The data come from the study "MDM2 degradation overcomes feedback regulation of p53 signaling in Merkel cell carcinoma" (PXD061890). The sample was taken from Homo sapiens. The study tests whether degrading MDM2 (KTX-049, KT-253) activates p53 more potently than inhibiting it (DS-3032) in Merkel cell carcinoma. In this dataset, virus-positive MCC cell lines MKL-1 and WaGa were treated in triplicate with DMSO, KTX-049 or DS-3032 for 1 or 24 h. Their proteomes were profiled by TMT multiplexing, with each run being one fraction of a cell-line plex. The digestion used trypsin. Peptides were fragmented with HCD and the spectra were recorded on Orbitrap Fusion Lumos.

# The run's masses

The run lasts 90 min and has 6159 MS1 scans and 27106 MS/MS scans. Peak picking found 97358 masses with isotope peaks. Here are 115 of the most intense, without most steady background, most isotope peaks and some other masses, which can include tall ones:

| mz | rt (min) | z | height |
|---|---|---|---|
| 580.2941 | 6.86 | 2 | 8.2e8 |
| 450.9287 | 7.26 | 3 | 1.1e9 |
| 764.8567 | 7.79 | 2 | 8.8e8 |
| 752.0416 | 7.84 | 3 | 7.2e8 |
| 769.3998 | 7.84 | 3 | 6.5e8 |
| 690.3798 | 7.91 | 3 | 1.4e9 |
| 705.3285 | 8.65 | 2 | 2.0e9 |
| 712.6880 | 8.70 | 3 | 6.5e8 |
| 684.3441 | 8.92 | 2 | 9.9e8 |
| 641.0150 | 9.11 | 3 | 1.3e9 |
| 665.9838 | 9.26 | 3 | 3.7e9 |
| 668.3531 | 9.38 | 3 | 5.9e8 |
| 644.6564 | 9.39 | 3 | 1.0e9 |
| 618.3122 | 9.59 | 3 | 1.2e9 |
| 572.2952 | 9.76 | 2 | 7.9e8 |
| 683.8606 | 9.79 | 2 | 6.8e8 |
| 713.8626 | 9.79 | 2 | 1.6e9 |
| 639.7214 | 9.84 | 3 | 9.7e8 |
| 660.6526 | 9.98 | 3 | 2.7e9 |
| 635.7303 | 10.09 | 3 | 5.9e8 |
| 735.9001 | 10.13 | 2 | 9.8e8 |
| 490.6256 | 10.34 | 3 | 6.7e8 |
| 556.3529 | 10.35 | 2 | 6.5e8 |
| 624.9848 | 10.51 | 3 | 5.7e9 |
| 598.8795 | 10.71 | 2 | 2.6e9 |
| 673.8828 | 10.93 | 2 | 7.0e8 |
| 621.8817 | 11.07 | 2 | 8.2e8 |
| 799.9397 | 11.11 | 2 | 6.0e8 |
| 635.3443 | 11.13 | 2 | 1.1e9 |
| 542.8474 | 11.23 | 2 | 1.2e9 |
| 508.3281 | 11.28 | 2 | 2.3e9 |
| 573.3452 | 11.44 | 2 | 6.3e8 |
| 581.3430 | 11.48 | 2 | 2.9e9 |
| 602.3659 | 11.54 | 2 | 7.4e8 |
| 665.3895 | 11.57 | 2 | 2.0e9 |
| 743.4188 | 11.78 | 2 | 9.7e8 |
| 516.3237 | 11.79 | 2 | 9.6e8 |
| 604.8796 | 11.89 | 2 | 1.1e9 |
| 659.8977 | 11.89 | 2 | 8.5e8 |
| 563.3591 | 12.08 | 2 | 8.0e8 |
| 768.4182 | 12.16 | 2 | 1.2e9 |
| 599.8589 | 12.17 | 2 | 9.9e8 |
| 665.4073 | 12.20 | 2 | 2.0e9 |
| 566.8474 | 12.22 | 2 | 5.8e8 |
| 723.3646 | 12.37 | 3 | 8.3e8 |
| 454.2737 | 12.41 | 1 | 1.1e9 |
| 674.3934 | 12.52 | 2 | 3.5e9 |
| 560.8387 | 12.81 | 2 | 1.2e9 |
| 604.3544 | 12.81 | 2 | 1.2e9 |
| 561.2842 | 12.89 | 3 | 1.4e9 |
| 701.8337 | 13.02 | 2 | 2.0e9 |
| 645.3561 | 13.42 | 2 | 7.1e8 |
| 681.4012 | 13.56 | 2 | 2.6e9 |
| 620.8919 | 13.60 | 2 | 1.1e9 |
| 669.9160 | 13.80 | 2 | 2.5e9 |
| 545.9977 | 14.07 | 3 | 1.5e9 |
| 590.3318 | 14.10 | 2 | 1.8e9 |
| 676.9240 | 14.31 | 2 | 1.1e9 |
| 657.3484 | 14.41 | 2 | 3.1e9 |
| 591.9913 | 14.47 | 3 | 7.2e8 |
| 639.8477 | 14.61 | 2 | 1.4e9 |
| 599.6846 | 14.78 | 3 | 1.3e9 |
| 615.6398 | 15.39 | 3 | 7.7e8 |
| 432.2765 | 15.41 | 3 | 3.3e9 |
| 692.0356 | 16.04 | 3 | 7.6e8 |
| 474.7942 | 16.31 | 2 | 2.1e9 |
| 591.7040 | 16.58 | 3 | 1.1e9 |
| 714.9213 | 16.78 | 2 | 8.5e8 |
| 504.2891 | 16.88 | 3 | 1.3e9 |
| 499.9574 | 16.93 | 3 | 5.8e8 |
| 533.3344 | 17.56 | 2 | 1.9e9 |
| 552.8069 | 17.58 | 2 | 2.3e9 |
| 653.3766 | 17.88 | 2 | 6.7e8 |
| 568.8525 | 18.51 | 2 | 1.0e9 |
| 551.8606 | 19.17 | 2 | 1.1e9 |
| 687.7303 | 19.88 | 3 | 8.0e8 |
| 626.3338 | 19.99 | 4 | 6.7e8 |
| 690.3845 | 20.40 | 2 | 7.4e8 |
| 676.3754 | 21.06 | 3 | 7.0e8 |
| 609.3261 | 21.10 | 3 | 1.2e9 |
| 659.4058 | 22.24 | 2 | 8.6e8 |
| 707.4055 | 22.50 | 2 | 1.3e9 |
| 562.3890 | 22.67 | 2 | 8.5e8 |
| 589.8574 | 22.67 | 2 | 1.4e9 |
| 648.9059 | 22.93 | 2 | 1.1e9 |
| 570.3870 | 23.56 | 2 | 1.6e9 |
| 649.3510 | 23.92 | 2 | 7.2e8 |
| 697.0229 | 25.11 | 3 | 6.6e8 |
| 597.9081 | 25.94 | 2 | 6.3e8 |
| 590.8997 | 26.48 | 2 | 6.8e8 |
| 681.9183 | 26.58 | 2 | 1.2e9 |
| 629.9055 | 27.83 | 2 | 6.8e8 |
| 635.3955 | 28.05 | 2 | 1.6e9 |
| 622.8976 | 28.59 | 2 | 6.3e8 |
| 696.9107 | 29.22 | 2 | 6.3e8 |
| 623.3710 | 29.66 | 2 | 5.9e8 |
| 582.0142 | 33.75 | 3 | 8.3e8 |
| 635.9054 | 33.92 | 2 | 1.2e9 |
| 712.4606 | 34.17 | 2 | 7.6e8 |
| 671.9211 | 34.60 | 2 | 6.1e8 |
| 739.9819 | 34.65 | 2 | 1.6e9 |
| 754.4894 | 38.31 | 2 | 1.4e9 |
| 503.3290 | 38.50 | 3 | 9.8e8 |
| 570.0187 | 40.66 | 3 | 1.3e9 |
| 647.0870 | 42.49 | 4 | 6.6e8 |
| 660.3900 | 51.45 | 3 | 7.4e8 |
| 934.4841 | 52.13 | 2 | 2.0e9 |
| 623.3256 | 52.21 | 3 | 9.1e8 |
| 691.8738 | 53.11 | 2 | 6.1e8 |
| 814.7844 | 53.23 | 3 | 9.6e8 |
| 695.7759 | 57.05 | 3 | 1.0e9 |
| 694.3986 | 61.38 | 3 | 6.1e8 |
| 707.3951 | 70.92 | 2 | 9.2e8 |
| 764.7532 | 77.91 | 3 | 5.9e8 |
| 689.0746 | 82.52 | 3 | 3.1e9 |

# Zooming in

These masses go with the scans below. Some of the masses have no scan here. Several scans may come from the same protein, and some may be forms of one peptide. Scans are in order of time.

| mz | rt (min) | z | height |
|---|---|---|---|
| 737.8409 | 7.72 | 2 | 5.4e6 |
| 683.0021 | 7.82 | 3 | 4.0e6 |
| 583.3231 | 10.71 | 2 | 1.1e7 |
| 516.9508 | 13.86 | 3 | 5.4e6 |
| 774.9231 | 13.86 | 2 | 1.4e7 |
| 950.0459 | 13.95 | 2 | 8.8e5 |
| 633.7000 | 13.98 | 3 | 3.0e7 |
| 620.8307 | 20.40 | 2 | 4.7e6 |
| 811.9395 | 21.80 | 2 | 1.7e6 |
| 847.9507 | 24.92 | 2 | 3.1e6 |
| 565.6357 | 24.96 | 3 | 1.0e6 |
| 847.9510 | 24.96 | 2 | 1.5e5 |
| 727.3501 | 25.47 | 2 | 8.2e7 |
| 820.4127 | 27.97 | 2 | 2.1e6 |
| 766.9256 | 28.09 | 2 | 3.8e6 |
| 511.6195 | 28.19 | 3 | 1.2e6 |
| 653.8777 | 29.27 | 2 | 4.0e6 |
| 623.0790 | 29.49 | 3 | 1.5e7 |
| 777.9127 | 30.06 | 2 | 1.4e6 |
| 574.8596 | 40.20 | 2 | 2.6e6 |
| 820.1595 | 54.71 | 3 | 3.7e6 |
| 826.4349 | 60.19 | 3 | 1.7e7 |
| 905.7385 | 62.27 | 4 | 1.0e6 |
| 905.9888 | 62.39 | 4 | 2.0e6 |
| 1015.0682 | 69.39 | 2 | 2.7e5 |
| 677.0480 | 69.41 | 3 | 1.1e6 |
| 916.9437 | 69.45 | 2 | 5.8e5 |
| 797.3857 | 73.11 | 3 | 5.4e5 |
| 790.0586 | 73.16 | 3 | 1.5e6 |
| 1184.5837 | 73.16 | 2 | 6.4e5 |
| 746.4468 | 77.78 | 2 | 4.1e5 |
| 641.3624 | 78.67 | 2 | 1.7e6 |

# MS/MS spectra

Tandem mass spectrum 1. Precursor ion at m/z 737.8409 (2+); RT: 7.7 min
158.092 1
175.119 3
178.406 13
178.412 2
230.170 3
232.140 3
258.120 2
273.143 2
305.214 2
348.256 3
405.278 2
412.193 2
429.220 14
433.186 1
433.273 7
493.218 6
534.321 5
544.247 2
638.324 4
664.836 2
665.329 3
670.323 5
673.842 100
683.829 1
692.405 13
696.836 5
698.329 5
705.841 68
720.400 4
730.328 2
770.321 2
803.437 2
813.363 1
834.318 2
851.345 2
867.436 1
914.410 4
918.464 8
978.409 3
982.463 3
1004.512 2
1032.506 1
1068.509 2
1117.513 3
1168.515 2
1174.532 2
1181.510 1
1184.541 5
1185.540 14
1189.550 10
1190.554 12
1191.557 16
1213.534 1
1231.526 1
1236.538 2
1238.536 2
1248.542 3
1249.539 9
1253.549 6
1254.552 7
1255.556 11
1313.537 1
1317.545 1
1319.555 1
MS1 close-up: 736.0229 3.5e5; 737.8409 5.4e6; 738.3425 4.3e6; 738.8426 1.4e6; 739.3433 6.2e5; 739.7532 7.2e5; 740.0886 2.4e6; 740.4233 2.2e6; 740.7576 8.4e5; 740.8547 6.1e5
Peak labels: 175.12 = y1; 232.14 = y2; 493.22 = y4; 433.27 = b1; 534.32 = b2; 720.40 = b3; 867.44 = b4; 982.46 = b5; 158.09 = y1-NH3; 429.22 = y4-CH4SO; 544.25 = y5-CH4SO; 978.41 = y8-CH4SO; 803.44 = b4-CH4SO; 918.46 = b5-CH4SO; 1032.51 = b6-CH4SO; 405.28 = a1; 692.41 = a3; 705.84 = precursor-CH4SO++; 305.21 = whole tag
Potential peptides:
1. [TMTpro]-QTWM[Oxidation]DNM[Oxidation]GR	0.90

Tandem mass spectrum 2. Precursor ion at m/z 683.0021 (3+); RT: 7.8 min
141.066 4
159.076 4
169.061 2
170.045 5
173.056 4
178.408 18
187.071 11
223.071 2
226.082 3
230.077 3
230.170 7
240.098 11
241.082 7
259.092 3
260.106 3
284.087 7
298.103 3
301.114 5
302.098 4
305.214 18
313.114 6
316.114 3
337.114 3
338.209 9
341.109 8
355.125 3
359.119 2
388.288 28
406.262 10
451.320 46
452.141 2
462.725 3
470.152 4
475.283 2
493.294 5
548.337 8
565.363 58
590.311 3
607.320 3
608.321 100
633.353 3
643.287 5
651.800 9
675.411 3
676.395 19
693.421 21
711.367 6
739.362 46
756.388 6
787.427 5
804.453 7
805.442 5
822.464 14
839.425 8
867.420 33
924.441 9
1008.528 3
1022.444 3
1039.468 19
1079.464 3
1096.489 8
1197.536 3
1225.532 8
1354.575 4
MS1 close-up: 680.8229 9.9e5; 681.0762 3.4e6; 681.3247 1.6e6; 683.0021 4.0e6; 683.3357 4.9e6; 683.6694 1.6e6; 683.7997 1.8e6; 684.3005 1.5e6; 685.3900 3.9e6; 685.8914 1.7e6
Peak labels: 451.32 = y1; 565.36 = y2; 693.42 = y3; 822.46 = y4; 1008.53 = y6; 406.26 = b1; 493.29 = b2; 608.32 = b3; 739.36 = b4; 867.42 = b5; 924.44 = b6; 1039.47 = b7; 1096.49 = b8; 1225.53 = b9; 1354.58 = b10; 548.34 = y2-NH3; 675.41 = y3-H2O; 676.40 = y3-NH3; 804.45 = y4-H2O; 805.44 = y4-NH3; 475.28 = b2-H2O; 590.31 = b3-H2O; 1022.44 = b7-NH3; 1079.46 = b8-NH3; 711.37 = a4; 839.43 = a5; 1197.54 = a9; 159.08 = int(GE-CO); 169.06 = int(GE-H2O); 173.06 = int(GD); 187.07 = int(GE); 230.08 = int(GDG); 241.08 = int(EE-H2O); 259.09 = int(EE); 260.11 = int(MQ); 284.09 = int(DGE-H2O); 298.10 = int(GEE-H2O); 301.11 = int(QGD); 302.10 = int(DGE); 316.11 = int(GEE); 359.12 = int(GDGE); 305.21 = whole tag
Potential peptides:
1. [TMTpro]-TSDMQGDGEEQNK[TMTpro]	0.99

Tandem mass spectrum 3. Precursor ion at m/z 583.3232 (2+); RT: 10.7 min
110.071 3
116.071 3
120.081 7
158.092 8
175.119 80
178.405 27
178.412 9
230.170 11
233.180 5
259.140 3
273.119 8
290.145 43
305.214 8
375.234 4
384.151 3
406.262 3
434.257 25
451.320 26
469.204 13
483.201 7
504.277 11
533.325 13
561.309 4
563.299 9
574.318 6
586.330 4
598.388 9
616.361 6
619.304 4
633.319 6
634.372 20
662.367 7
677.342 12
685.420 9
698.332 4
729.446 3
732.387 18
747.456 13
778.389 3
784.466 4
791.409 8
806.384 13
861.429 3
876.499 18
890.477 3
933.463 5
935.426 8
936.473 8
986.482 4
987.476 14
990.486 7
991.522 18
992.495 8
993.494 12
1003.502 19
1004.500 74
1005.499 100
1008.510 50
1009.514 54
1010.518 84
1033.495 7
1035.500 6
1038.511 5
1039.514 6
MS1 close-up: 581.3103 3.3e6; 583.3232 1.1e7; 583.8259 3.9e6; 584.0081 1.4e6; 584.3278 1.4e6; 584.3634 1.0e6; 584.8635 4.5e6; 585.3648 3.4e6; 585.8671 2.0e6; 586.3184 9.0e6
Peak labels: 175.12 = y1; 290.15 = y2; 633.32 = y5; 732.39 = y6; 434.26 = b1; 533.33 = b2; 634.37 = b3; 747.46 = b4; 876.50 = b5; 991.52 = b6; 158.09 = y1-NH3; 273.12 = y2-NH3; 616.36 = b3-H2O; 729.45 = b4-H2O; 406.26 = a1; 574.32 = precursor-H2O++; 305.21 = whole tag
Potential peptides:
1. [TMTpro]-EVTLEDR	0.99

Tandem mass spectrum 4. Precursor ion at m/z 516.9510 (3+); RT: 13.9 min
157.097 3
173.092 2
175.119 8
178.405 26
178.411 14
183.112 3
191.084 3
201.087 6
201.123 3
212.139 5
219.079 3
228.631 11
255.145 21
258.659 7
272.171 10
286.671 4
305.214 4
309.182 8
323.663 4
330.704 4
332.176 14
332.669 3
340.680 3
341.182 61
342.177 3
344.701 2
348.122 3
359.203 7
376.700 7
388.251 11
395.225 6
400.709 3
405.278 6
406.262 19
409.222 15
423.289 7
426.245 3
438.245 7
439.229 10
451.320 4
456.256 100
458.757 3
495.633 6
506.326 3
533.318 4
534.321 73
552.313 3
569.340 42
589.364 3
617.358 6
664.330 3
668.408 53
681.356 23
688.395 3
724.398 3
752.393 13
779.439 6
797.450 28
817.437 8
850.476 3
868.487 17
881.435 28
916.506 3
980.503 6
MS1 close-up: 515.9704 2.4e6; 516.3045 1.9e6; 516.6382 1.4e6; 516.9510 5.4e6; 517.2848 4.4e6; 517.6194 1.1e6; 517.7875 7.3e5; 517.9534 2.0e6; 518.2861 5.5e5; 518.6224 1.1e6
Peak labels: 175.12 = y1; 272.17 = y2; 359.20 = y3; 456.26 = y4; 228.63 = y4++; 569.34 = y5; 668.41 = y6; 797.45 = y7; 868.49 = y8; 406.26 = b1; 534.32 = b2; 681.36 = b3; 752.39 = b4; 881.44 = b5; 980.50 = b6; 255.15 = y2-NH3; 342.18 = y3-NH3; 438.25 = y4-H2O; 439.23 = y4-NH3; 552.31 = y5-NH3; 779.44 = y7-H2O; 850.48 = y8-H2O; 617.36 = b3-CH4SO; 664.33 = b3-NH3; 688.40 = b4-CH4SO; 817.44 = b5-CH4SO; 916.51 = b6-CH4SO; 506.33 = a2; 724.40 = a4; 173.09 = int(AE-CO); 191.08 = int(M[Oxidation]A-CO); 201.09 = int(AE); 219.08 = int(M[Oxidation]A); 348.12 = int(M[Oxidation]AE); 305.21 = whole tag
Potential peptides:
1. [TMTpro]-TQM[Oxidation]AEVLPSPR	0.99

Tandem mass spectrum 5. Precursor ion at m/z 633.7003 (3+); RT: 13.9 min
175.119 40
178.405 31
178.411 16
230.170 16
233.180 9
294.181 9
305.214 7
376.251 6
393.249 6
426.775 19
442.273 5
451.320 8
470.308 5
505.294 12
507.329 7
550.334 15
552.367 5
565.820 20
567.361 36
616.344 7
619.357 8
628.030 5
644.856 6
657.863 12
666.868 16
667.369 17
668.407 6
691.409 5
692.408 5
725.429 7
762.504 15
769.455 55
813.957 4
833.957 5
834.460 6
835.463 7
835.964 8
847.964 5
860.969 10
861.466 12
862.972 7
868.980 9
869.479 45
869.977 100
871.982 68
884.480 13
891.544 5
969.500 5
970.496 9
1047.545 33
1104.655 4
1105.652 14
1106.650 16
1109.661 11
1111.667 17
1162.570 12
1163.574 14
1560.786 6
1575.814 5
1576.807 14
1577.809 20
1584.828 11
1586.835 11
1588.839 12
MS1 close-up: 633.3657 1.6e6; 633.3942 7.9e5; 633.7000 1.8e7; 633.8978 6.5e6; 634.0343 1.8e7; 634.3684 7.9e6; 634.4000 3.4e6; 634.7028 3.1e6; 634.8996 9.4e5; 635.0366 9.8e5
Peak labels: 175.12 = y1; 470.31 = y4; 567.36 = y5; 668.41 = y6; 769.46 = y7; 884.48 = y8; 1047.55 = y9; 1162.57 = y10; 426.78 = b2++; 565.82 = b4++; 616.34 = b5++; 666.87 = b6++; 550.33 = y5-NH3; 657.86 = b6-H2O++; 294.18 = int(PPV); 393.25 = int(PPVV); 305.21 = whole tag; 667.37 = b6++ 13C; 1163.57 = y10 13C
Potential peptides:
1. [TMTpro]-K[TMTpro]DYDTTPPVVR	0.99

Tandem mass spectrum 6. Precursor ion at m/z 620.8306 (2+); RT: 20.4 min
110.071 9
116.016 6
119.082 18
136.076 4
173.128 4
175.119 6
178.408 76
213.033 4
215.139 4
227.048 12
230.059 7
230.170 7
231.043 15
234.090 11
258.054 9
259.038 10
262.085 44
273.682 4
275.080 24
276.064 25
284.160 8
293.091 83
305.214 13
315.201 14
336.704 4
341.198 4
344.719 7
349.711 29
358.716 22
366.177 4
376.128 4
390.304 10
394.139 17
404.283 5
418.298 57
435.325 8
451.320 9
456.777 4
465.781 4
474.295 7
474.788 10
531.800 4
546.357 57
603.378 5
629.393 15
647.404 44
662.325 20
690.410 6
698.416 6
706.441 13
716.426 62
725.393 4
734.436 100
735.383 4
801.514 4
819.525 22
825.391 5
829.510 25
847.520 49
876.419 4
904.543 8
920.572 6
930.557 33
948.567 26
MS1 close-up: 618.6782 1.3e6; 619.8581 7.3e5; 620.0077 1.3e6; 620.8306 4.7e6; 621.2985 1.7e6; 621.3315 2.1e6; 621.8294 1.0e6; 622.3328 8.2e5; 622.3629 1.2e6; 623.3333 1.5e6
Peak labels: 293.09 = y2; 394.14 = y3; 418.30 = b1; 546.36 = b2; 647.40 = b3; 734.44 = b4; 847.52 = b5; 948.57 = b6; 275.08 = y2-H2O; 276.06 = y2-NH3; 376.13 = y3-H2O; 629.39 = b3-H2O; 716.43 = b4-H2O; 829.51 = b5-H2O; 930.56 = b6-H2O; 390.30 = a1; 706.44 = a4; 819.53 = a5; 920.57 = a6; 215.14 = int(LT); 234.09 = int(TC[Carbamidomethyl]-CO); 262.09 = int(TC[Carbamidomethyl]); 305.21 = whole tag
Potential peptides:
1. [TMTpro]-LQTSLTC[Carbamidomethyl]N	0.99

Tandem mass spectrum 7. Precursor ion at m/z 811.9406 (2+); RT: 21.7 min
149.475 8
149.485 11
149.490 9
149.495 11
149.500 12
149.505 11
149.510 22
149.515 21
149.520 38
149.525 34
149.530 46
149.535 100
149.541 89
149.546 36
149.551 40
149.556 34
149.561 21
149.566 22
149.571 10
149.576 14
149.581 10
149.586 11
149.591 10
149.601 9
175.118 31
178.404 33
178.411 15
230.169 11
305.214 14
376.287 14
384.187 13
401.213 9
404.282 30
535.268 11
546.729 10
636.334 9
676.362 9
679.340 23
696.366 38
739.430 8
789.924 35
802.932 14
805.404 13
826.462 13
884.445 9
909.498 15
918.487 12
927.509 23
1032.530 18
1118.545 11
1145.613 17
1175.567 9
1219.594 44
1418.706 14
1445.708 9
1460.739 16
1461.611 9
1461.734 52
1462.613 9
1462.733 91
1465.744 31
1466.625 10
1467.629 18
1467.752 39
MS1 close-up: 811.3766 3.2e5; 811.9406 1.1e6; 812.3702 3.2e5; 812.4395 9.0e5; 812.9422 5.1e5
Peak labels: 175.12 = y1; 401.21 = y3; 696.37 = y6; 884.45 = y8; 1118.55 = y10; 1219.59 = y11; 404.28 = b1; 739.43 = b4; 826.46 = b5; 927.51 = b6; 384.19 = y3-NH3; 679.34 = y6-NH3; 909.50 = b6-H2O; 376.29 = a1; 802.93 = precursor-H2O++; 305.21 = whole tag
Potential peptides:
1. [TMTpro]-VTSFSTPPTPER	0.99

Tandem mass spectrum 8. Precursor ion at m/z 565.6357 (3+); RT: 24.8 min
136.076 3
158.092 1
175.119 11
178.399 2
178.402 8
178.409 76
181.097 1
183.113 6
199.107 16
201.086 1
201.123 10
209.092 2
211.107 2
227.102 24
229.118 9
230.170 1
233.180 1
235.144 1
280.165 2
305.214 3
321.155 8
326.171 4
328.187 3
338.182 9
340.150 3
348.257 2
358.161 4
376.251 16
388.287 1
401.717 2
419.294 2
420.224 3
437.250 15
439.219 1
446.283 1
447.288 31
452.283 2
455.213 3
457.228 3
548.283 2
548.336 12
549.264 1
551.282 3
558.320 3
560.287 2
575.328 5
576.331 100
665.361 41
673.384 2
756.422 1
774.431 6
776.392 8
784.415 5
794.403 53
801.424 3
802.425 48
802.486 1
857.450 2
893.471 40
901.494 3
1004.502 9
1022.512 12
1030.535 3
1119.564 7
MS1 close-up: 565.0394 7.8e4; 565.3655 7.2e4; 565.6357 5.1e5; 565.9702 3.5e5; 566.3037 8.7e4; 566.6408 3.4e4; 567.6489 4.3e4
Peak labels: 175.12 = y1; 338.18 = y2; 437.25 = y3; 665.36 = y5; 794.40 = y6; 893.47 = y7; 1022.51 = y8; 1119.56 = y9; 560.29 = y9++; 376.25 = b1; 447.29 = b2; 576.33 = b3; 673.38 = b4; 802.43 = b5; 901.49 = b6; 1030.54 = b7; 158.09 = y1-NH3; 321.16 = y2-NH3; 420.22 = y3-NH3; 548.28 = y4-H2O; 549.26 = y4-NH3; 776.39 = y6-H2O; 1004.50 = y8-H2O; 551.28 = y9-H2O++; 558.32 = b3-H2O; 784.42 = b5-H2O; 348.26 = a1; 419.29 = a2; 548.34 = a3; 774.43 = a5; 199.11 = int(EP-CO); 201.09 = int(AE); 201.12 = int(EV-CO); 209.09 = int(EP-H2O); 211.11 = int(EV-H2O); 227.10 = int(EP); 229.12 = int(EV); 326.17 = int(PEV); 328.19 = int(VEV); 340.15 = int(EVE-H2O); 358.16 = int(EVE); 455.21 = int(EPEV); 457.23 = int(EVEV); 136.08 = immonium Y; 305.21 = whole tag
Potential peptides:
1. [TMTpro]-AAEPEVEVEVYR	0.99

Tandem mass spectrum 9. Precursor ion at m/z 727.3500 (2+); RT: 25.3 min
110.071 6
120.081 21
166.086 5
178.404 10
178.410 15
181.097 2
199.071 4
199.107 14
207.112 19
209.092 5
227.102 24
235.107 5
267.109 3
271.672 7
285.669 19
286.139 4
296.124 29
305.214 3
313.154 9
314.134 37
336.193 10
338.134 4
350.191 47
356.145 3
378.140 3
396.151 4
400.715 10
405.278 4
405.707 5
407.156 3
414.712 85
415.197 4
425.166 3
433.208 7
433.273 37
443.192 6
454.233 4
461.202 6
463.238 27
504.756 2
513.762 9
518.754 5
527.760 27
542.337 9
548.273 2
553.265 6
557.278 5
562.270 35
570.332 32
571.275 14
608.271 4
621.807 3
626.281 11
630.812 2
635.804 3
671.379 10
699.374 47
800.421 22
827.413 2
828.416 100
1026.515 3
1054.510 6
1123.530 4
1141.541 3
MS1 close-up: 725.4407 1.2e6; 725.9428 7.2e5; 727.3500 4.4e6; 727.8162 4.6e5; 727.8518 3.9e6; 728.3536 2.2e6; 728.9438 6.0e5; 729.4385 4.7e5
Peak labels: 166.09 = y1; 313.15 = y2; 626.28 = y5; 433.27 = b1; 570.33 = b2; 699.37 = b3; 828.42 = b4; 414.71 = b4++; 463.24 = b5++; 1054.51 = b6; 527.76 = b6++; 1141.54 = b7; 571.28 = b7++; 608.27 = y5-H2O; 405.71 = b4-H2O++; 454.23 = b5-H2O++; 518.75 = b6-H2O++; 1123.53 = b7-H2O; 562.27 = b7-H2O++; 635.80 = b8-H2O++; 405.28 = a1; 542.34 = a2; 671.38 = a3; 800.42 = a4; 1026.52 = a6; 199.11 = int(EP-CO); 207.11 = int(SF-CO); 209.09 = int(EP-H2O); 227.10 = int(EP); 235.11 = int(SF); 267.11 = int(HE); 296.12 = int(PES-H2O); 314.13 = int(PES); 338.13 = int(EEP-H2O); 356.15 = int(EEP); 378.14 = int(HEE-H2O); 396.15 = int(HEE); 461.20 = int(PESF); 110.07 = immonium H; 120.08 = immonium F; 305.21 = whole tag
Potential peptides:
1. [TMTpro]-QHEEPESFF	0.99

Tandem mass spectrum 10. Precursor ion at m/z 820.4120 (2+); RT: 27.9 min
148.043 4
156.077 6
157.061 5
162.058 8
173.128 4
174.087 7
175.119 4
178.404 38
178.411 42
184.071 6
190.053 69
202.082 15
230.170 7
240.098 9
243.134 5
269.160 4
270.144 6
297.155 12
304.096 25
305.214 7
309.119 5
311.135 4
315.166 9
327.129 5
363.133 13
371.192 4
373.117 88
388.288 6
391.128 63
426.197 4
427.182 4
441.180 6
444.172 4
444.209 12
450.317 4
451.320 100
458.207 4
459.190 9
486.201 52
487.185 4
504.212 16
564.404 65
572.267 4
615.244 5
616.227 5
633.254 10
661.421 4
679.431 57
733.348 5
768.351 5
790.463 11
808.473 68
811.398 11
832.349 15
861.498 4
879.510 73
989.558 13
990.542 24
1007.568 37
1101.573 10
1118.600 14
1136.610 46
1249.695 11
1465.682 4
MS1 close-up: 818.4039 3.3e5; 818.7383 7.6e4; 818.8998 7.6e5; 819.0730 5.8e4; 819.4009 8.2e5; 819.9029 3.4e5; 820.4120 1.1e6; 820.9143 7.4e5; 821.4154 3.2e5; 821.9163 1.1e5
Peak labels: 451.32 = y1; 564.40 = y2; 679.43 = y3; 808.47 = y4; 879.51 = y5; 1007.57 = y6; 1136.61 = y7; 1249.70 = y8; 190.05 = b1; 304.10 = b2; 391.13 = b3; 504.21 = b4; 633.25 = b5; 832.35 = b7; 661.42 = y3-H2O; 790.46 = y4-H2O; 861.50 = y5-H2O; 989.56 = y6-H2O; 990.54 = y6-NH3; 1118.60 = y7-H2O; 240.10 = b2-CH4SO; 327.13 = b3-CH4SO; 373.12 = b3-H2O; 486.20 = b4-H2O; 487.19 = b4-NH3; 615.24 = b5-H2O; 616.23 = b5-NH3; 768.35 = b7-CH4SO; 162.06 = a1; 363.13 = a3; 174.09 = int(NS-CO); 184.07 = int(NS-H2O); 202.08 = int(NS); 243.13 = int(LE); 297.16 = int(NSL-H2O); 315.17 = int(NSL); 371.19 = int(LEQ); 444.17 = int(QAED); 444.21 = int(NSLE); 305.21 = whole tag
Potential peptides:
1. [Acetyl]-M[Oxidation]NSLEQAEDLK[TMTpro]	0.99

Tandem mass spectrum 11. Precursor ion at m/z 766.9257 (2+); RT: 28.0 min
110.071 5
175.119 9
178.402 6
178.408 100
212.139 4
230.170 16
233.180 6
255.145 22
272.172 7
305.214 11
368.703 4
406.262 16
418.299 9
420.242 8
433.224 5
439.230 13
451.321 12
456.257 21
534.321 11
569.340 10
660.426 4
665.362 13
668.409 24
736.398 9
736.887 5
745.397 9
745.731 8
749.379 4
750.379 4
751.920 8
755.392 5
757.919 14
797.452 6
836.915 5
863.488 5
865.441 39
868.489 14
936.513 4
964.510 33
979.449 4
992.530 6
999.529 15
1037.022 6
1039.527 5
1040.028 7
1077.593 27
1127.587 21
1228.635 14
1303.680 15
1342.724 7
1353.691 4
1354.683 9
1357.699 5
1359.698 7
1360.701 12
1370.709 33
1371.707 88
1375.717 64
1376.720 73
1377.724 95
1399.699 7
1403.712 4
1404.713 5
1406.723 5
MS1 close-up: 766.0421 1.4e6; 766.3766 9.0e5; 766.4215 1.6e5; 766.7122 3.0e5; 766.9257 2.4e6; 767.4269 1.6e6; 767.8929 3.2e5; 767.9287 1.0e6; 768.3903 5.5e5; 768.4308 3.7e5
Against scan 4, this peptide measures about 15.99 Da lighter. Recurring here: that scan's b2, y1, y2, y4, y5, y6, y7 and y8. Shifted by that mass: that scan's b3 to 665.36, b4 to 736.40, b5 to 865.44, b6 to 964.51.
Peak labels: 175.12 = y1; 272.17 = y2; 456.26 = y4; 569.34 = y5; 668.41 = y6; 797.45 = y7; 868.49 = y8; 999.53 = y9; 1127.59 = y10; 406.26 = b1; 534.32 = b2; 665.36 = b3; 736.40 = b4; 865.44 = b5; 964.51 = b6; 1077.59 = b7; 255.15 = y2-NH3; 439.23 = y4-NH3; 936.51 = a6; 757.92 = precursor-H2O++; 305.21 = whole tag
Potential peptides:
1. [TMTpro]-TQMAEVLPSPR	0.99

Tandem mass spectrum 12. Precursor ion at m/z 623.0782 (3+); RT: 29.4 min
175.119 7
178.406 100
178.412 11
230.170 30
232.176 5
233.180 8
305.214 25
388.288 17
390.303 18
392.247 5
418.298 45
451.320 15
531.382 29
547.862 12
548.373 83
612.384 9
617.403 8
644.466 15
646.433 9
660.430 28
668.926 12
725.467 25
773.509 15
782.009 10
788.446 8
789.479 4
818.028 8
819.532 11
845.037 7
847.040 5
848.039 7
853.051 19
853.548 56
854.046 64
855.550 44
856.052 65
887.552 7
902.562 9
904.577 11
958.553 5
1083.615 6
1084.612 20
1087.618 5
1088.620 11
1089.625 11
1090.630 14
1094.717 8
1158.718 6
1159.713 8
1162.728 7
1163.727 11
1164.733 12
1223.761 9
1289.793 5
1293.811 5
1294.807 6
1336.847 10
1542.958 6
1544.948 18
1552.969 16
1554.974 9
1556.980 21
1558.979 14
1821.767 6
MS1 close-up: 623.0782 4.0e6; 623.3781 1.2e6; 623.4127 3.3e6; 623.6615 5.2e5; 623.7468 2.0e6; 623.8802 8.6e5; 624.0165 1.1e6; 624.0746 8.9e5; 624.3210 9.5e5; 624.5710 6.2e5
Peak labels: 451.32 = y1; 548.37 = y2; 1094.72 = y4; 547.86 = y4++; 1223.76 = y5; 612.38 = y5++; 1336.85 = y6; 668.93 = y6++; 725.47 = y7++; 418.30 = b1; 531.38 = b2; 644.47 = b3; 773.51 = b4; 887.55 = b5; 660.43 = b6++; 390.30 = a1; 617.40 = precursor-NH3+++; 789.48 = int(IENK[TMTpro]); 305.21 = whole tag
Potential peptides:
1. [TMTpro]-IIIENK[TMTpro]PK[TMTpro]	0.99

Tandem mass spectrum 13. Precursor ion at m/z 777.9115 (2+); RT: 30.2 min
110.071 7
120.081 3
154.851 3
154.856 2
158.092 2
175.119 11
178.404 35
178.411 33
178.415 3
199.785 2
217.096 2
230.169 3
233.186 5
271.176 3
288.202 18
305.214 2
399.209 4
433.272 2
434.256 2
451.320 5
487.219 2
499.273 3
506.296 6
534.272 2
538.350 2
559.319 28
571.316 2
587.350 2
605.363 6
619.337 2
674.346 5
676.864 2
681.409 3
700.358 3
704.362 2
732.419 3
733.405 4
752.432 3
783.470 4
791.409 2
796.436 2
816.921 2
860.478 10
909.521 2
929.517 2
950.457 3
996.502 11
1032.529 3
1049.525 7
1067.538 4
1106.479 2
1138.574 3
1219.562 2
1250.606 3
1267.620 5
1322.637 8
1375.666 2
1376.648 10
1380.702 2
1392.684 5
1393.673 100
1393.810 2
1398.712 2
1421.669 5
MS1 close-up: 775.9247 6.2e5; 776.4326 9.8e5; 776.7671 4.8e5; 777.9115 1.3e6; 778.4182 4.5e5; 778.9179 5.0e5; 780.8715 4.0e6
Peak labels: 175.12 = y1; 288.20 = y2; 559.32 = y5; 674.35 = y6; 996.50 = b9; 1067.54 = b10; 534.27 = b10++; 1138.57 = b11; 1267.62 = b12; 1380.70 = b13; 158.09 = y1-NH3; 271.18 = y2-NH3; 1049.53 = b10-H2O
Potential peptides:
1. [Acetyl]-MGLPRRAGDAAELR	0.70

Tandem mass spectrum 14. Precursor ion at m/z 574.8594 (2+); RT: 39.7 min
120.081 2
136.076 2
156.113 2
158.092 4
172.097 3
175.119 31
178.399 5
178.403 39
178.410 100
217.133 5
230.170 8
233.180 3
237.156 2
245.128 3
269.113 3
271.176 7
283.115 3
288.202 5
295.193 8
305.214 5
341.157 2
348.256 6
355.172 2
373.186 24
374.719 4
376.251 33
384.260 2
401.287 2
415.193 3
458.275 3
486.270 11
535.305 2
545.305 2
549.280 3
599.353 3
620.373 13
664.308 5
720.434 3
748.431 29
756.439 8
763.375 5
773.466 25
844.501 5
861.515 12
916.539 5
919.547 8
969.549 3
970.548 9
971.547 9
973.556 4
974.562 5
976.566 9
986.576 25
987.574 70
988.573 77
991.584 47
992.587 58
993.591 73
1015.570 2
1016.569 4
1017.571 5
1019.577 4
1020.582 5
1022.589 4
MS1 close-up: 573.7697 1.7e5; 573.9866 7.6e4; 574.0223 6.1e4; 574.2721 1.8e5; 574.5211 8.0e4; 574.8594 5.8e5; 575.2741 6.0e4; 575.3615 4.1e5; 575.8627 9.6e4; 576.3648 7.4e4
Peak labels: 175.12 = y1; 288.20 = y2; 401.29 = y3; 773.47 = y6; 376.25 = b1; 620.37 = b3; 748.43 = b4; 861.52 = b5; 158.09 = y1-NH3; 271.18 = y2-NH3; 384.26 = y3-NH3; 756.44 = y6-NH3; 348.26 = a1; 720.43 = a4; 373.19 = int(PFQ); 486.27 = int(PFQI); 599.35 = int(PFQII); 120.08 = immonium F; 305.21 = whole tag
Potential peptides:
1. [TMTpro]-APFQIIR	0.99

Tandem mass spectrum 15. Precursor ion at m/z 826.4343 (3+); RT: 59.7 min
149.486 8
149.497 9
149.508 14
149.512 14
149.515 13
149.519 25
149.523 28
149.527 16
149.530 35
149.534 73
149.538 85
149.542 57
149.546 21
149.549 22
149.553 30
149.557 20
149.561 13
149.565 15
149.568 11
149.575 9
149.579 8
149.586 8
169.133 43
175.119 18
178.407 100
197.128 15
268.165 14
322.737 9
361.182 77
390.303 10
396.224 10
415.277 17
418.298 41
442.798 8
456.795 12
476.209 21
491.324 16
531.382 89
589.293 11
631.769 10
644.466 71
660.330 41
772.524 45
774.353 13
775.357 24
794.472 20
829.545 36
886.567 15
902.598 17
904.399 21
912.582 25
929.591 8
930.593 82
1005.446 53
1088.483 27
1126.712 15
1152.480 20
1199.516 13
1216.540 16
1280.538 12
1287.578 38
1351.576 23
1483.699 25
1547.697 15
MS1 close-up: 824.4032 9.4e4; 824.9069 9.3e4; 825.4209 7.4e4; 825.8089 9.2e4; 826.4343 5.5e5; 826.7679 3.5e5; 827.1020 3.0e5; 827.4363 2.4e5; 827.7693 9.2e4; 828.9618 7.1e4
Peak labels: 175.12 = y1; 361.18 = y3; 476.21 = y4; 589.29 = y5; 660.33 = y6; 775.36 = y7; 904.40 = y8; 1005.45 = y9; 1152.48 = y10; 1280.54 = y11; 1351.58 = y12; 1547.70 = y14; 774.35 = y14++; 418.30 = b1; 531.38 = b2; 644.47 = b3; 772.52 = b4; 829.55 = b5; 930.59 = b6; 1126.71 = b8; 1088.48 = y10-CH4SO; 1216.54 = y11-CH4SO; 631.77 = y11-H2O++; 1287.58 = y12-CH4SO; 1483.70 = y14-CH4SO; 912.58 = b6-H2O; 390.30 = a1; 902.60 = a6; 169.13 = int(PV-CO); 197.13 = int(PV); 268.17 = int(PVA); 396.22 = int(PVAQ)
Potential peptides:
1. [TMTpro]-ILLQGTPVAQM[Oxidation]TEDAIDGER	0.99

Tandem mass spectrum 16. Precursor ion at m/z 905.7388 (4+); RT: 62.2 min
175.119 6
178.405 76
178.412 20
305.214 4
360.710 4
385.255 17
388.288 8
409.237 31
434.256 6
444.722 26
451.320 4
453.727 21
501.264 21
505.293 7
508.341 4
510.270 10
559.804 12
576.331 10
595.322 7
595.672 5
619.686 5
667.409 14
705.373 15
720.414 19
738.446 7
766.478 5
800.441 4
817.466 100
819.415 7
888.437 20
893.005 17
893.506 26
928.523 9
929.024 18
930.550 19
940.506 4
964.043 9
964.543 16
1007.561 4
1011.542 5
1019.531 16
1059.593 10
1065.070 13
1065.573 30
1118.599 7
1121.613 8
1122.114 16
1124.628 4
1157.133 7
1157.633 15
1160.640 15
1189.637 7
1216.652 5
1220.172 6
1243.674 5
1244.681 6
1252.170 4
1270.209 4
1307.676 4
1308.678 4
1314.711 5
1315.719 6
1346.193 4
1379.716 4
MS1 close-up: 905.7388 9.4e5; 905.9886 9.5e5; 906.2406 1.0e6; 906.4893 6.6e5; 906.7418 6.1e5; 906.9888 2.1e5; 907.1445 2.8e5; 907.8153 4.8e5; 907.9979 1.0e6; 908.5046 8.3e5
Peak labels: 175.12 = y1; 385.26 = y3; 720.41 = y6; 360.71 = y6++; 817.47 = y7; 409.24 = y7++; 930.55 = y8; 1059.59 = y9; 1160.64 = y10; 1307.68 = y11; 434.26 = b1; 505.29 = b2; 576.33 = b3; 705.37 = b4; 819.42 = b5; 1019.53 = b7; 1118.60 = b8; 1189.64 = b9; 893.01 = b11++; 928.52 = b12++; 964.04 = b13++; 1007.56 = b14++; 1065.07 = b15++; 1121.61 = b16++; 1157.13 = b17++; 800.44 = y7-NH3; 1243.67 = y11-CH4SO; 1314.71 = y12-CH4SO; 888.44 = b6-H2O; 667.41 = int(AYK[TMTpro]); 738.45 = int(AYK[TMTpro]A); 766.48 = int(VAYK[TMTpro]); 305.21 = whole tag; 893.51 = b11++ 13C; 929.02 = b12++ 13C; 964.54 = b13++ 13C; 1065.57 = b15++ 13C; 1122.11 = b16++ 13C; 1157.63 = b17++ 13C; 1244.68 = y11-CH4SO 13C; 1308.68 = y11 13C; 1315.72 = y12-CH4SO 13C
Potential peptides:
1. [TMTpro]-EAAENSLVAYK[TMTpro]AASDIAM[Oxidation]TELPPTHPIR	0.99

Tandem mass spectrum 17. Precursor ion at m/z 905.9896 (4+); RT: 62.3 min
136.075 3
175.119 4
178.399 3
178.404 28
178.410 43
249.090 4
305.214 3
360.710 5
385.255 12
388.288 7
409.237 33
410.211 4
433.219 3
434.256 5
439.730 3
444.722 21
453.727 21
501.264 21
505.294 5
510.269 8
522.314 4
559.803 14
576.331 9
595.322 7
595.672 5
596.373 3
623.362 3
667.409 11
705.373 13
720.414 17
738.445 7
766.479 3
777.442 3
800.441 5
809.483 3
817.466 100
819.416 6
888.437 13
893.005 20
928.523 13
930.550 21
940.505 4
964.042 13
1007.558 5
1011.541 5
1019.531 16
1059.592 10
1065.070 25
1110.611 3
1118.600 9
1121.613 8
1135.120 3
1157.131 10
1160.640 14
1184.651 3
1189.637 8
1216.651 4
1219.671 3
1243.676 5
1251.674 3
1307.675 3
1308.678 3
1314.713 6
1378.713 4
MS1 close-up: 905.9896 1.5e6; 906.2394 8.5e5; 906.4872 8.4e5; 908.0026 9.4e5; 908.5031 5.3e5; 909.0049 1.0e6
Peak labels: 175.12 = y1; 385.26 = y3; 522.31 = y4; 623.36 = y5; 720.41 = y6; 360.71 = y6++; 817.47 = y7; 409.24 = y7++; 930.55 = y8; 1059.59 = y9; 1160.64 = y10; 1307.68 = y11; 1378.71 = y12; 1251.67 = y20++; 434.26 = b1; 505.29 = b2; 576.33 = b3; 705.37 = b4; 819.42 = b5; 1019.53 = b7; 1118.60 = b8; 1189.64 = b9; 893.01 = b11++; 928.52 = b12++; 964.04 = b13++; 1007.56 = b14++; 1065.07 = b15++; 1121.61 = b16++; 1157.13 = b17++; 800.44 = y7-NH3; 1243.68 = y11-CH4SO; 1314.71 = y12-CH4SO; 1219.67 = y20-CH4SO++; 888.44 = b6-H2O; 249.09 = int(M[Oxidation]T); 433.22 = int(PPTH); 596.37 = int(YK[TMTpro]); 667.41 = int(AYK[TMTpro]); 738.45 = int(AYK[TMTpro]A); 766.48 = int(VAYK[TMTpro]); 136.08 = immonium Y; 305.21 = whole tag; 1308.68 = y11 13C
Potential peptides:
1. [TMTpro]-EAAENSLVAYK[TMTpro]AASDIAM[Oxidation]TELPPTHPIR as its M+1 isotope	0.99

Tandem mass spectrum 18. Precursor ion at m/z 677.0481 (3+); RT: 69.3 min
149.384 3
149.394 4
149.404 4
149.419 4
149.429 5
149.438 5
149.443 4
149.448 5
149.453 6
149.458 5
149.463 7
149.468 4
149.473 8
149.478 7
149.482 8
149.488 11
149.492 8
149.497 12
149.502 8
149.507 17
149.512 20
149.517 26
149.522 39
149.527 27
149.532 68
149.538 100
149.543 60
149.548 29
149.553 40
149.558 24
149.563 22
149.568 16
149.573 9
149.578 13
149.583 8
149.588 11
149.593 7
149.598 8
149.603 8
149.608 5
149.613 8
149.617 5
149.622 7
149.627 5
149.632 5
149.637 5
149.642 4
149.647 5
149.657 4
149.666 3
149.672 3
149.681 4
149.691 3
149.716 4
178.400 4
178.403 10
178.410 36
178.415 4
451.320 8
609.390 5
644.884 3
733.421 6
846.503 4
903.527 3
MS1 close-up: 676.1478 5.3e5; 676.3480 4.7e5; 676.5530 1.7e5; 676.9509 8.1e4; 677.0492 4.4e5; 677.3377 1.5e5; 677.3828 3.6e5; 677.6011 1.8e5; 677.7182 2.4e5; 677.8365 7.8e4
Peak labels: 451.32 = y1; 609.39 = y3; 733.42 = b3; 846.50 = b4; 903.53 = b5
Potential peptides:
1. [TMTpro]-EWLLGM[Oxidation]LGAESAK[TMTpro]	0.90

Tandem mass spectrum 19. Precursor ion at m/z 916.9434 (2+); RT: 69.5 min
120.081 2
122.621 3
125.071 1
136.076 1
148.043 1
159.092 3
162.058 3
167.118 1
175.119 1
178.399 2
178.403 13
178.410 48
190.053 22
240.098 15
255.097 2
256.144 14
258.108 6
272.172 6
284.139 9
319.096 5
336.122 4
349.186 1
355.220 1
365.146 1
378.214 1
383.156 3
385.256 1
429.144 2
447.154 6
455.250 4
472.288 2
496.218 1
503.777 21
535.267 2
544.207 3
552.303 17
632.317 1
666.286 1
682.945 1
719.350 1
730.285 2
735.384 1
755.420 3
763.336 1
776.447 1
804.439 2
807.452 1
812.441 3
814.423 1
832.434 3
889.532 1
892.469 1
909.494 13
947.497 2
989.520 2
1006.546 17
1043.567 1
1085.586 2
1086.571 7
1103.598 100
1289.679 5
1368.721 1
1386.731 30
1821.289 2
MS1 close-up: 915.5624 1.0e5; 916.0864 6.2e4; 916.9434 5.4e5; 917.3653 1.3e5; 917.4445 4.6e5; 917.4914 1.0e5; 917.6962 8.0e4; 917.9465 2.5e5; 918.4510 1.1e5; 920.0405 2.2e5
Peak labels: 175.12 = y1; 272.17 = y2; 385.26 = y3; 472.29 = y4; 755.42 = y6; 812.44 = y7; 909.49 = y8; 455.25 = y8++; 1006.55 = y9; 503.78 = y9++; 1103.60 = y10; 552.30 = y10++; 1289.68 = y11; 1386.73 = y12; 190.05 = b1; 319.10 = b2; 447.15 = b3; 544.21 = b4; 730.29 = b5; 892.47 = y8-NH3; 989.52 = y9-NH3; 1085.59 = y10-H2O; 1086.57 = y10-NH3; 1368.72 = y12-H2O; 255.10 = b2-CH4SO; 383.16 = b3-CH4SO; 429.14 = b3-H2O; 666.29 = b5-CH4SO; 763.34 = b6-CH4SO; 162.06 = a1; 240.10 = int(EQ-H2O); 256.14 = int(PW-CO); 258.11 = int(EQ); 284.14 = int(PW); 349.19 = int(PPPG); 535.27 = int(PPGPW); 632.32 = int(PWPPPG); 159.09 = immonium W
Potential peptides:
1. [Acetyl]-M[Oxidation]EQPWPPPGPWSLPR	0.99

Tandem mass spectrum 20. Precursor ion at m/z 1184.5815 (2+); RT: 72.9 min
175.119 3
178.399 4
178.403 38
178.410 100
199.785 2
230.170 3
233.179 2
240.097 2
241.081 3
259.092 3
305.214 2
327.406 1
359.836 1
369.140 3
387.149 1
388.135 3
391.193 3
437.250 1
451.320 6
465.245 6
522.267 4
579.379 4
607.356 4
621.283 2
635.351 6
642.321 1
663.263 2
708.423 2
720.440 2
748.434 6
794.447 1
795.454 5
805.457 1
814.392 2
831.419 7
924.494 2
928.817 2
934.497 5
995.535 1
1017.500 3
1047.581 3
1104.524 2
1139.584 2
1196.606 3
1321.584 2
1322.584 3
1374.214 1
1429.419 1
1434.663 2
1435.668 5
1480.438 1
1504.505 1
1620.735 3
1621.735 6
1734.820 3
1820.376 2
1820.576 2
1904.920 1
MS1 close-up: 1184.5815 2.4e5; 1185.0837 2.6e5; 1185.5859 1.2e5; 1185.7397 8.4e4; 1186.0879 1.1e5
Peak labels: 175.12 = y1; 391.19 = y3; 621.28 = y5; 831.42 = y7; 1017.50 = y8; 1104.52 = y9; 1321.58 = y11; 1434.66 = y12; 1620.74 = y14; 465.25 = b1; 522.27 = b2; 635.35 = b3; 748.43 = b4; 805.46 = b5; 934.50 = b6; 1047.58 = b7; 814.39 = y7-NH3; 437.25 = a1; 607.36 = a3; 720.44 = a4; 305.21 = whole tag; 1322.58 = y11 13C
Potential peptides:
1. [TMTpro]-C[Carbamidomethyl]GIIGEIGC[Carbamidomethyl]SWPLTESER	0.99

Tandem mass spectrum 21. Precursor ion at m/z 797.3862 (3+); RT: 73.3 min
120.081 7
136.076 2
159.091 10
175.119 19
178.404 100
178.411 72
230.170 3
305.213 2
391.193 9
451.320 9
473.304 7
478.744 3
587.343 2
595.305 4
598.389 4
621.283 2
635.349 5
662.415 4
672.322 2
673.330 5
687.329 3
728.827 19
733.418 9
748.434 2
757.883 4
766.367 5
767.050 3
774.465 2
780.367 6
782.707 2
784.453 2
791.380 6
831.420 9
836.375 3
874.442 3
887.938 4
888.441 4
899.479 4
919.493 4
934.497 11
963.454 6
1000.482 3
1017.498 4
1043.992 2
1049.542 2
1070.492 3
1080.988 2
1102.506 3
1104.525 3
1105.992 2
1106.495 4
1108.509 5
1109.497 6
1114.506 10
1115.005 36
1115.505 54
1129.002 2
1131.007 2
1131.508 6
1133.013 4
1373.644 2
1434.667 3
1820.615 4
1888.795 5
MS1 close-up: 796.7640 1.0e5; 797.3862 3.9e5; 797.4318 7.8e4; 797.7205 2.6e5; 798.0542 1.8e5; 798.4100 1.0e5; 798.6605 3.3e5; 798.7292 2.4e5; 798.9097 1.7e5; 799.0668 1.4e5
Compared with scan 20, the neutral mass is about 21.99 Da heavier. Recurring here: scan 20's b4, y1, y3, y5, y7, y8, y9 and y12.
Peak labels: 175.12 = y1; 391.19 = y3; 621.28 = y5; 831.42 = y7; 1017.50 = y8; 1104.53 = y9; 1434.67 = y12; 963.45 = y17++; 635.35 = b3; 748.43 = b4; 1373.64 = b10; 791.38 = precursor-H2O+++; 159.09 = immonium W; 305.21 = whole tag
Potential peptides:
1. [TMTpro]-C[Carbamidomethyl]GIIGEIGC[Carbamidomethyl]SWPLTESER with a sodium ion in place of a proton (+21.982 Da) (unlocalised)	0.75

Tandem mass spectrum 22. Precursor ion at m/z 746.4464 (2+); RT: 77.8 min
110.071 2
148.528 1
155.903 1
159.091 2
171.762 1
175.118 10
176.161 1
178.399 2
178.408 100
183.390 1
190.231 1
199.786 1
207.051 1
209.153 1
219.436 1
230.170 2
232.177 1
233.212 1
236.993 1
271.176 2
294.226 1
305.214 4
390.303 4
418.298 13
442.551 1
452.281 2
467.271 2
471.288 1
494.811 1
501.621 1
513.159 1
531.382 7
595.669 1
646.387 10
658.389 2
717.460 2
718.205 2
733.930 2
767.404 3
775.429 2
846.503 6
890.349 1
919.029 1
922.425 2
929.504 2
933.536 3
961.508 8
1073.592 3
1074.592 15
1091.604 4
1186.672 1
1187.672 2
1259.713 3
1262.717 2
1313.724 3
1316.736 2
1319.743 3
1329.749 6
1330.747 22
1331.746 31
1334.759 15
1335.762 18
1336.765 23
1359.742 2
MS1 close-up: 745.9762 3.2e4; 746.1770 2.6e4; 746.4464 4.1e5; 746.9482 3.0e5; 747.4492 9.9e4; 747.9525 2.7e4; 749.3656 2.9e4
Peak labels: 175.12 = y1; 646.39 = y6; 775.43 = y7; 961.51 = y8; 1074.59 = y9; 418.30 = b1; 531.38 = b2; 717.46 = b3; 846.50 = b4; 933.54 = b5; 1091.60 = b7; 271.18 = y2-NH3; 471.29 = y4-NH3; 1073.59 = b7-H2O; 1186.67 = b8-H2O; 390.30 = a1; 159.09 = immonium W; 305.21 = whole tag
Potential peptides:
1. [TMTpro]-ILWESASLLR	0.99

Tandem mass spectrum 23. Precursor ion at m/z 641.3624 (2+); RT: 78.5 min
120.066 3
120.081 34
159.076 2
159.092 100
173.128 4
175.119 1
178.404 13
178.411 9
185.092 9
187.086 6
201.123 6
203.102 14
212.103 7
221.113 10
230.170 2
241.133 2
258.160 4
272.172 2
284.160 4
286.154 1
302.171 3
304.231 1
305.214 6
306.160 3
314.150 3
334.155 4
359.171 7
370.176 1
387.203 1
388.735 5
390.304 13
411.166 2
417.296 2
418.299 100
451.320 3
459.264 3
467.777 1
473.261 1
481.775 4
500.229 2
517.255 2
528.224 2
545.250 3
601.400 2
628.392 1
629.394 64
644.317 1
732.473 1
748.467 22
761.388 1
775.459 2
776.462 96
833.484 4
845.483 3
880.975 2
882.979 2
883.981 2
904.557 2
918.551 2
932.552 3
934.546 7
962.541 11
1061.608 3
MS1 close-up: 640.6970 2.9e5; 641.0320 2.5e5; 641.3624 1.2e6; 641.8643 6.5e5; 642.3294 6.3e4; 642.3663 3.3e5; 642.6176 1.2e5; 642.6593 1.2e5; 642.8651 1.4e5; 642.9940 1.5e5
Peak labels: 120.07 = y1; 221.11 = y2; 418.30 = b1; 629.39 = b3; 776.46 = b4; 962.54 = b5; 1061.61 = b6; 203.10 = y2-H2O; 302.17 = y3-H2O; 390.30 = a1; 601.40 = a3; 748.47 = a4; 934.55 = a5; 173.13 = int(VT-CO); 201.12 = int(VT); 212.10 = int(PN); 258.16 = int(WV-CO); 286.15 = int(WV); 306.16 = int(FW-CO); 334.16 = int(FW); 359.17 = int(PNF); 387.20 = int(WVT); 545.25 = int(PNFW); 644.32 = int(PNFWV); 120.08 = immonium F; 159.09 = immonium W; 305.21 = whole tag
Potential peptides:
1. [TMTpro]-IPNFWVTT	0.99

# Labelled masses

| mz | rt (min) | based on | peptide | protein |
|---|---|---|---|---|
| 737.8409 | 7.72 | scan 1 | [TMTpro]-QTWM[Oxidation]DNM[Oxidation]GR | TOP2A |
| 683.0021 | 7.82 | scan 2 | [TMTpro]-TSDMQGDGEEQNK[TMTpro] | YWHAE |
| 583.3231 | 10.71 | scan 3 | [TMTpro]-EVTLEDR | C3 of Bos taurus, a contaminant |
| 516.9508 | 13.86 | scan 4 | [TMTpro]-TQM[Oxidation]AEVLPSPR | TOP2A |
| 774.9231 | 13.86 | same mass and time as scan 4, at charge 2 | [TMTpro]-TQM[Oxidation]AEVLPSPR | TOP2A |
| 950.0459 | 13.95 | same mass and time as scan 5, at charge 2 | [TMTpro]-K[TMTpro]DYDTTPPVVR | C3 of Bos taurus, a contaminant |
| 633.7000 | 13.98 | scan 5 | [TMTpro]-K[TMTpro]DYDTTPPVVR | C3 of Bos taurus, a contaminant |
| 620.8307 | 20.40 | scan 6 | [TMTpro]-LQTSLTC[Carbamidomethyl]N | TOP2A |
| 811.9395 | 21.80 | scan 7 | [TMTpro]-VTSFSTPPTPER | KIAA0930 |
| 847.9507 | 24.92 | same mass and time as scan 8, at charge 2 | [TMTpro]-AAEPEVEVEVYR | KIAA0930 |
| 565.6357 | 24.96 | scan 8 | [TMTpro]-AAEPEVEVEVYR | KIAA0930 |
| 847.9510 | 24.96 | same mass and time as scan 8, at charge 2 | [TMTpro]-AAEPEVEVEVYR | KIAA0930 |
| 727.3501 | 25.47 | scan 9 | [TMTpro]-QHEEPESFF | SET (or a close relative) |
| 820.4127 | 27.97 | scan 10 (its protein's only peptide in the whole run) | [Acetyl]-M[Oxidation]NSLEQAEDLK[TMTpro] | CNEP1R1 (rests on one peptide) |
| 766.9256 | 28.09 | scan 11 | [TMTpro]-TQMAEVLPSPR | TOP2A |
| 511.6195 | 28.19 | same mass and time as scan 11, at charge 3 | [TMTpro]-TQMAEVLPSPR | TOP2A |
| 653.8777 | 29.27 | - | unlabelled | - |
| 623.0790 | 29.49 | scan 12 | [TMTpro]-IIIENK[TMTpro]PK[TMTpro] | TOP2A |
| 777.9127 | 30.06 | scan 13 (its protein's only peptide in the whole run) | [Acetyl]-MGLPRRAGDAAELR (uncertain) | HES2, if the peptide is right (rests on one peptide) |
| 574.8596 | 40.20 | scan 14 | [TMTpro]-APFQIIR | PTER |
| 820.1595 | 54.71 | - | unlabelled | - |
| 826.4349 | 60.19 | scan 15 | [TMTpro]-ILLQGTPVAQM[Oxidation]TEDAIDGER | C3 of Bos taurus, a contaminant |
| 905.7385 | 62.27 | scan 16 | [TMTpro]-EAAENSLVAYK[TMTpro]AASDIAM[Oxidation]TELPPTHPIR | YWHAE |
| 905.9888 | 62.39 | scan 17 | [TMTpro]-EAAENSLVAYK[TMTpro]AASDIAM[Oxidation]TELPPTHPIR as its M+1 isotope | YWHAE |
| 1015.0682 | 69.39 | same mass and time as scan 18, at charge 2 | [TMTpro]-EWLLGM[Oxidation]LGAESAK[TMTpro] | TOP2A |
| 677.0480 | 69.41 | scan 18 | [TMTpro]-EWLLGM[Oxidation]LGAESAK[TMTpro] | TOP2A |
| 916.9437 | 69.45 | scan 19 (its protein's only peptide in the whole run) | [Acetyl]-M[Oxidation]EQPWPPPGPWSLPR | CDC37L1 (rests on one peptide) |
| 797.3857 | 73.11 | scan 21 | [TMTpro]-C[Carbamidomethyl]GIIGEIGC[Carbamidomethyl]SWPLTESER + a sodium ion in place of a proton (+21.982 Da) (site open) (uncertain) | PTER, if the peptide is right |
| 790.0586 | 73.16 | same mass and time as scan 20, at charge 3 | [TMTpro]-C[Carbamidomethyl]GIIGEIGC[Carbamidomethyl]SWPLTESER | PTER |
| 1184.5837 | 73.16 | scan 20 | [TMTpro]-C[Carbamidomethyl]GIIGEIGC[Carbamidomethyl]SWPLTESER | PTER |
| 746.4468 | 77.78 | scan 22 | [TMTpro]-ILWESASLLR | C3 of Bos taurus, a contaminant |
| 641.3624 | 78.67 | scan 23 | [TMTpro]-IPNFWVTT | SET |

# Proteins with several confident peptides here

- Scans 1, 4, 6, 11, 12 and 18: 5 peptides of DNA topoisomerase 2-alpha (TOP2A, P11388). These scans cover residues 192-200, 991-998, 1035-1047, 1063-1070 and 1205-1215 of its 1531 residues.
- Scans 2, 16 and 17: 2 peptides of 14-3-3 protein epsilon (YWHAE, P62258). These scans cover residues 143-170 and 232-244 of its 255 residues.
- Scans 3, 5, 15 and 22: 4 peptides of Complement C3 (C3, Q2UVX4, Bos taurus), a common contaminant. These scans cover residues 979-998, 1243-1253, 1310-1319 and 1524-1530 of its 1661 residues.
- Scans 7 and 8: 2 peptides of Uncharacterized protein KIAA0930 (KIAA0930, Q6ICG6). These scans cover residues 73-84 and 285-296 of its 404 residues.
- Scans 9 and 23: 2 peptides of Protein SET (SET, Q01105). These scans cover residues 91-98 and 195-203 of its 290 residues. 1 of the peptides could also come from a close relative.
- Scans 14 and 20: 2 peptides of N-acetyltaurine hydrolase (PTER, Q96BW5). These scans cover residues 164-181 and 208-214 of its 349 residues. Scan 21 may belong here too.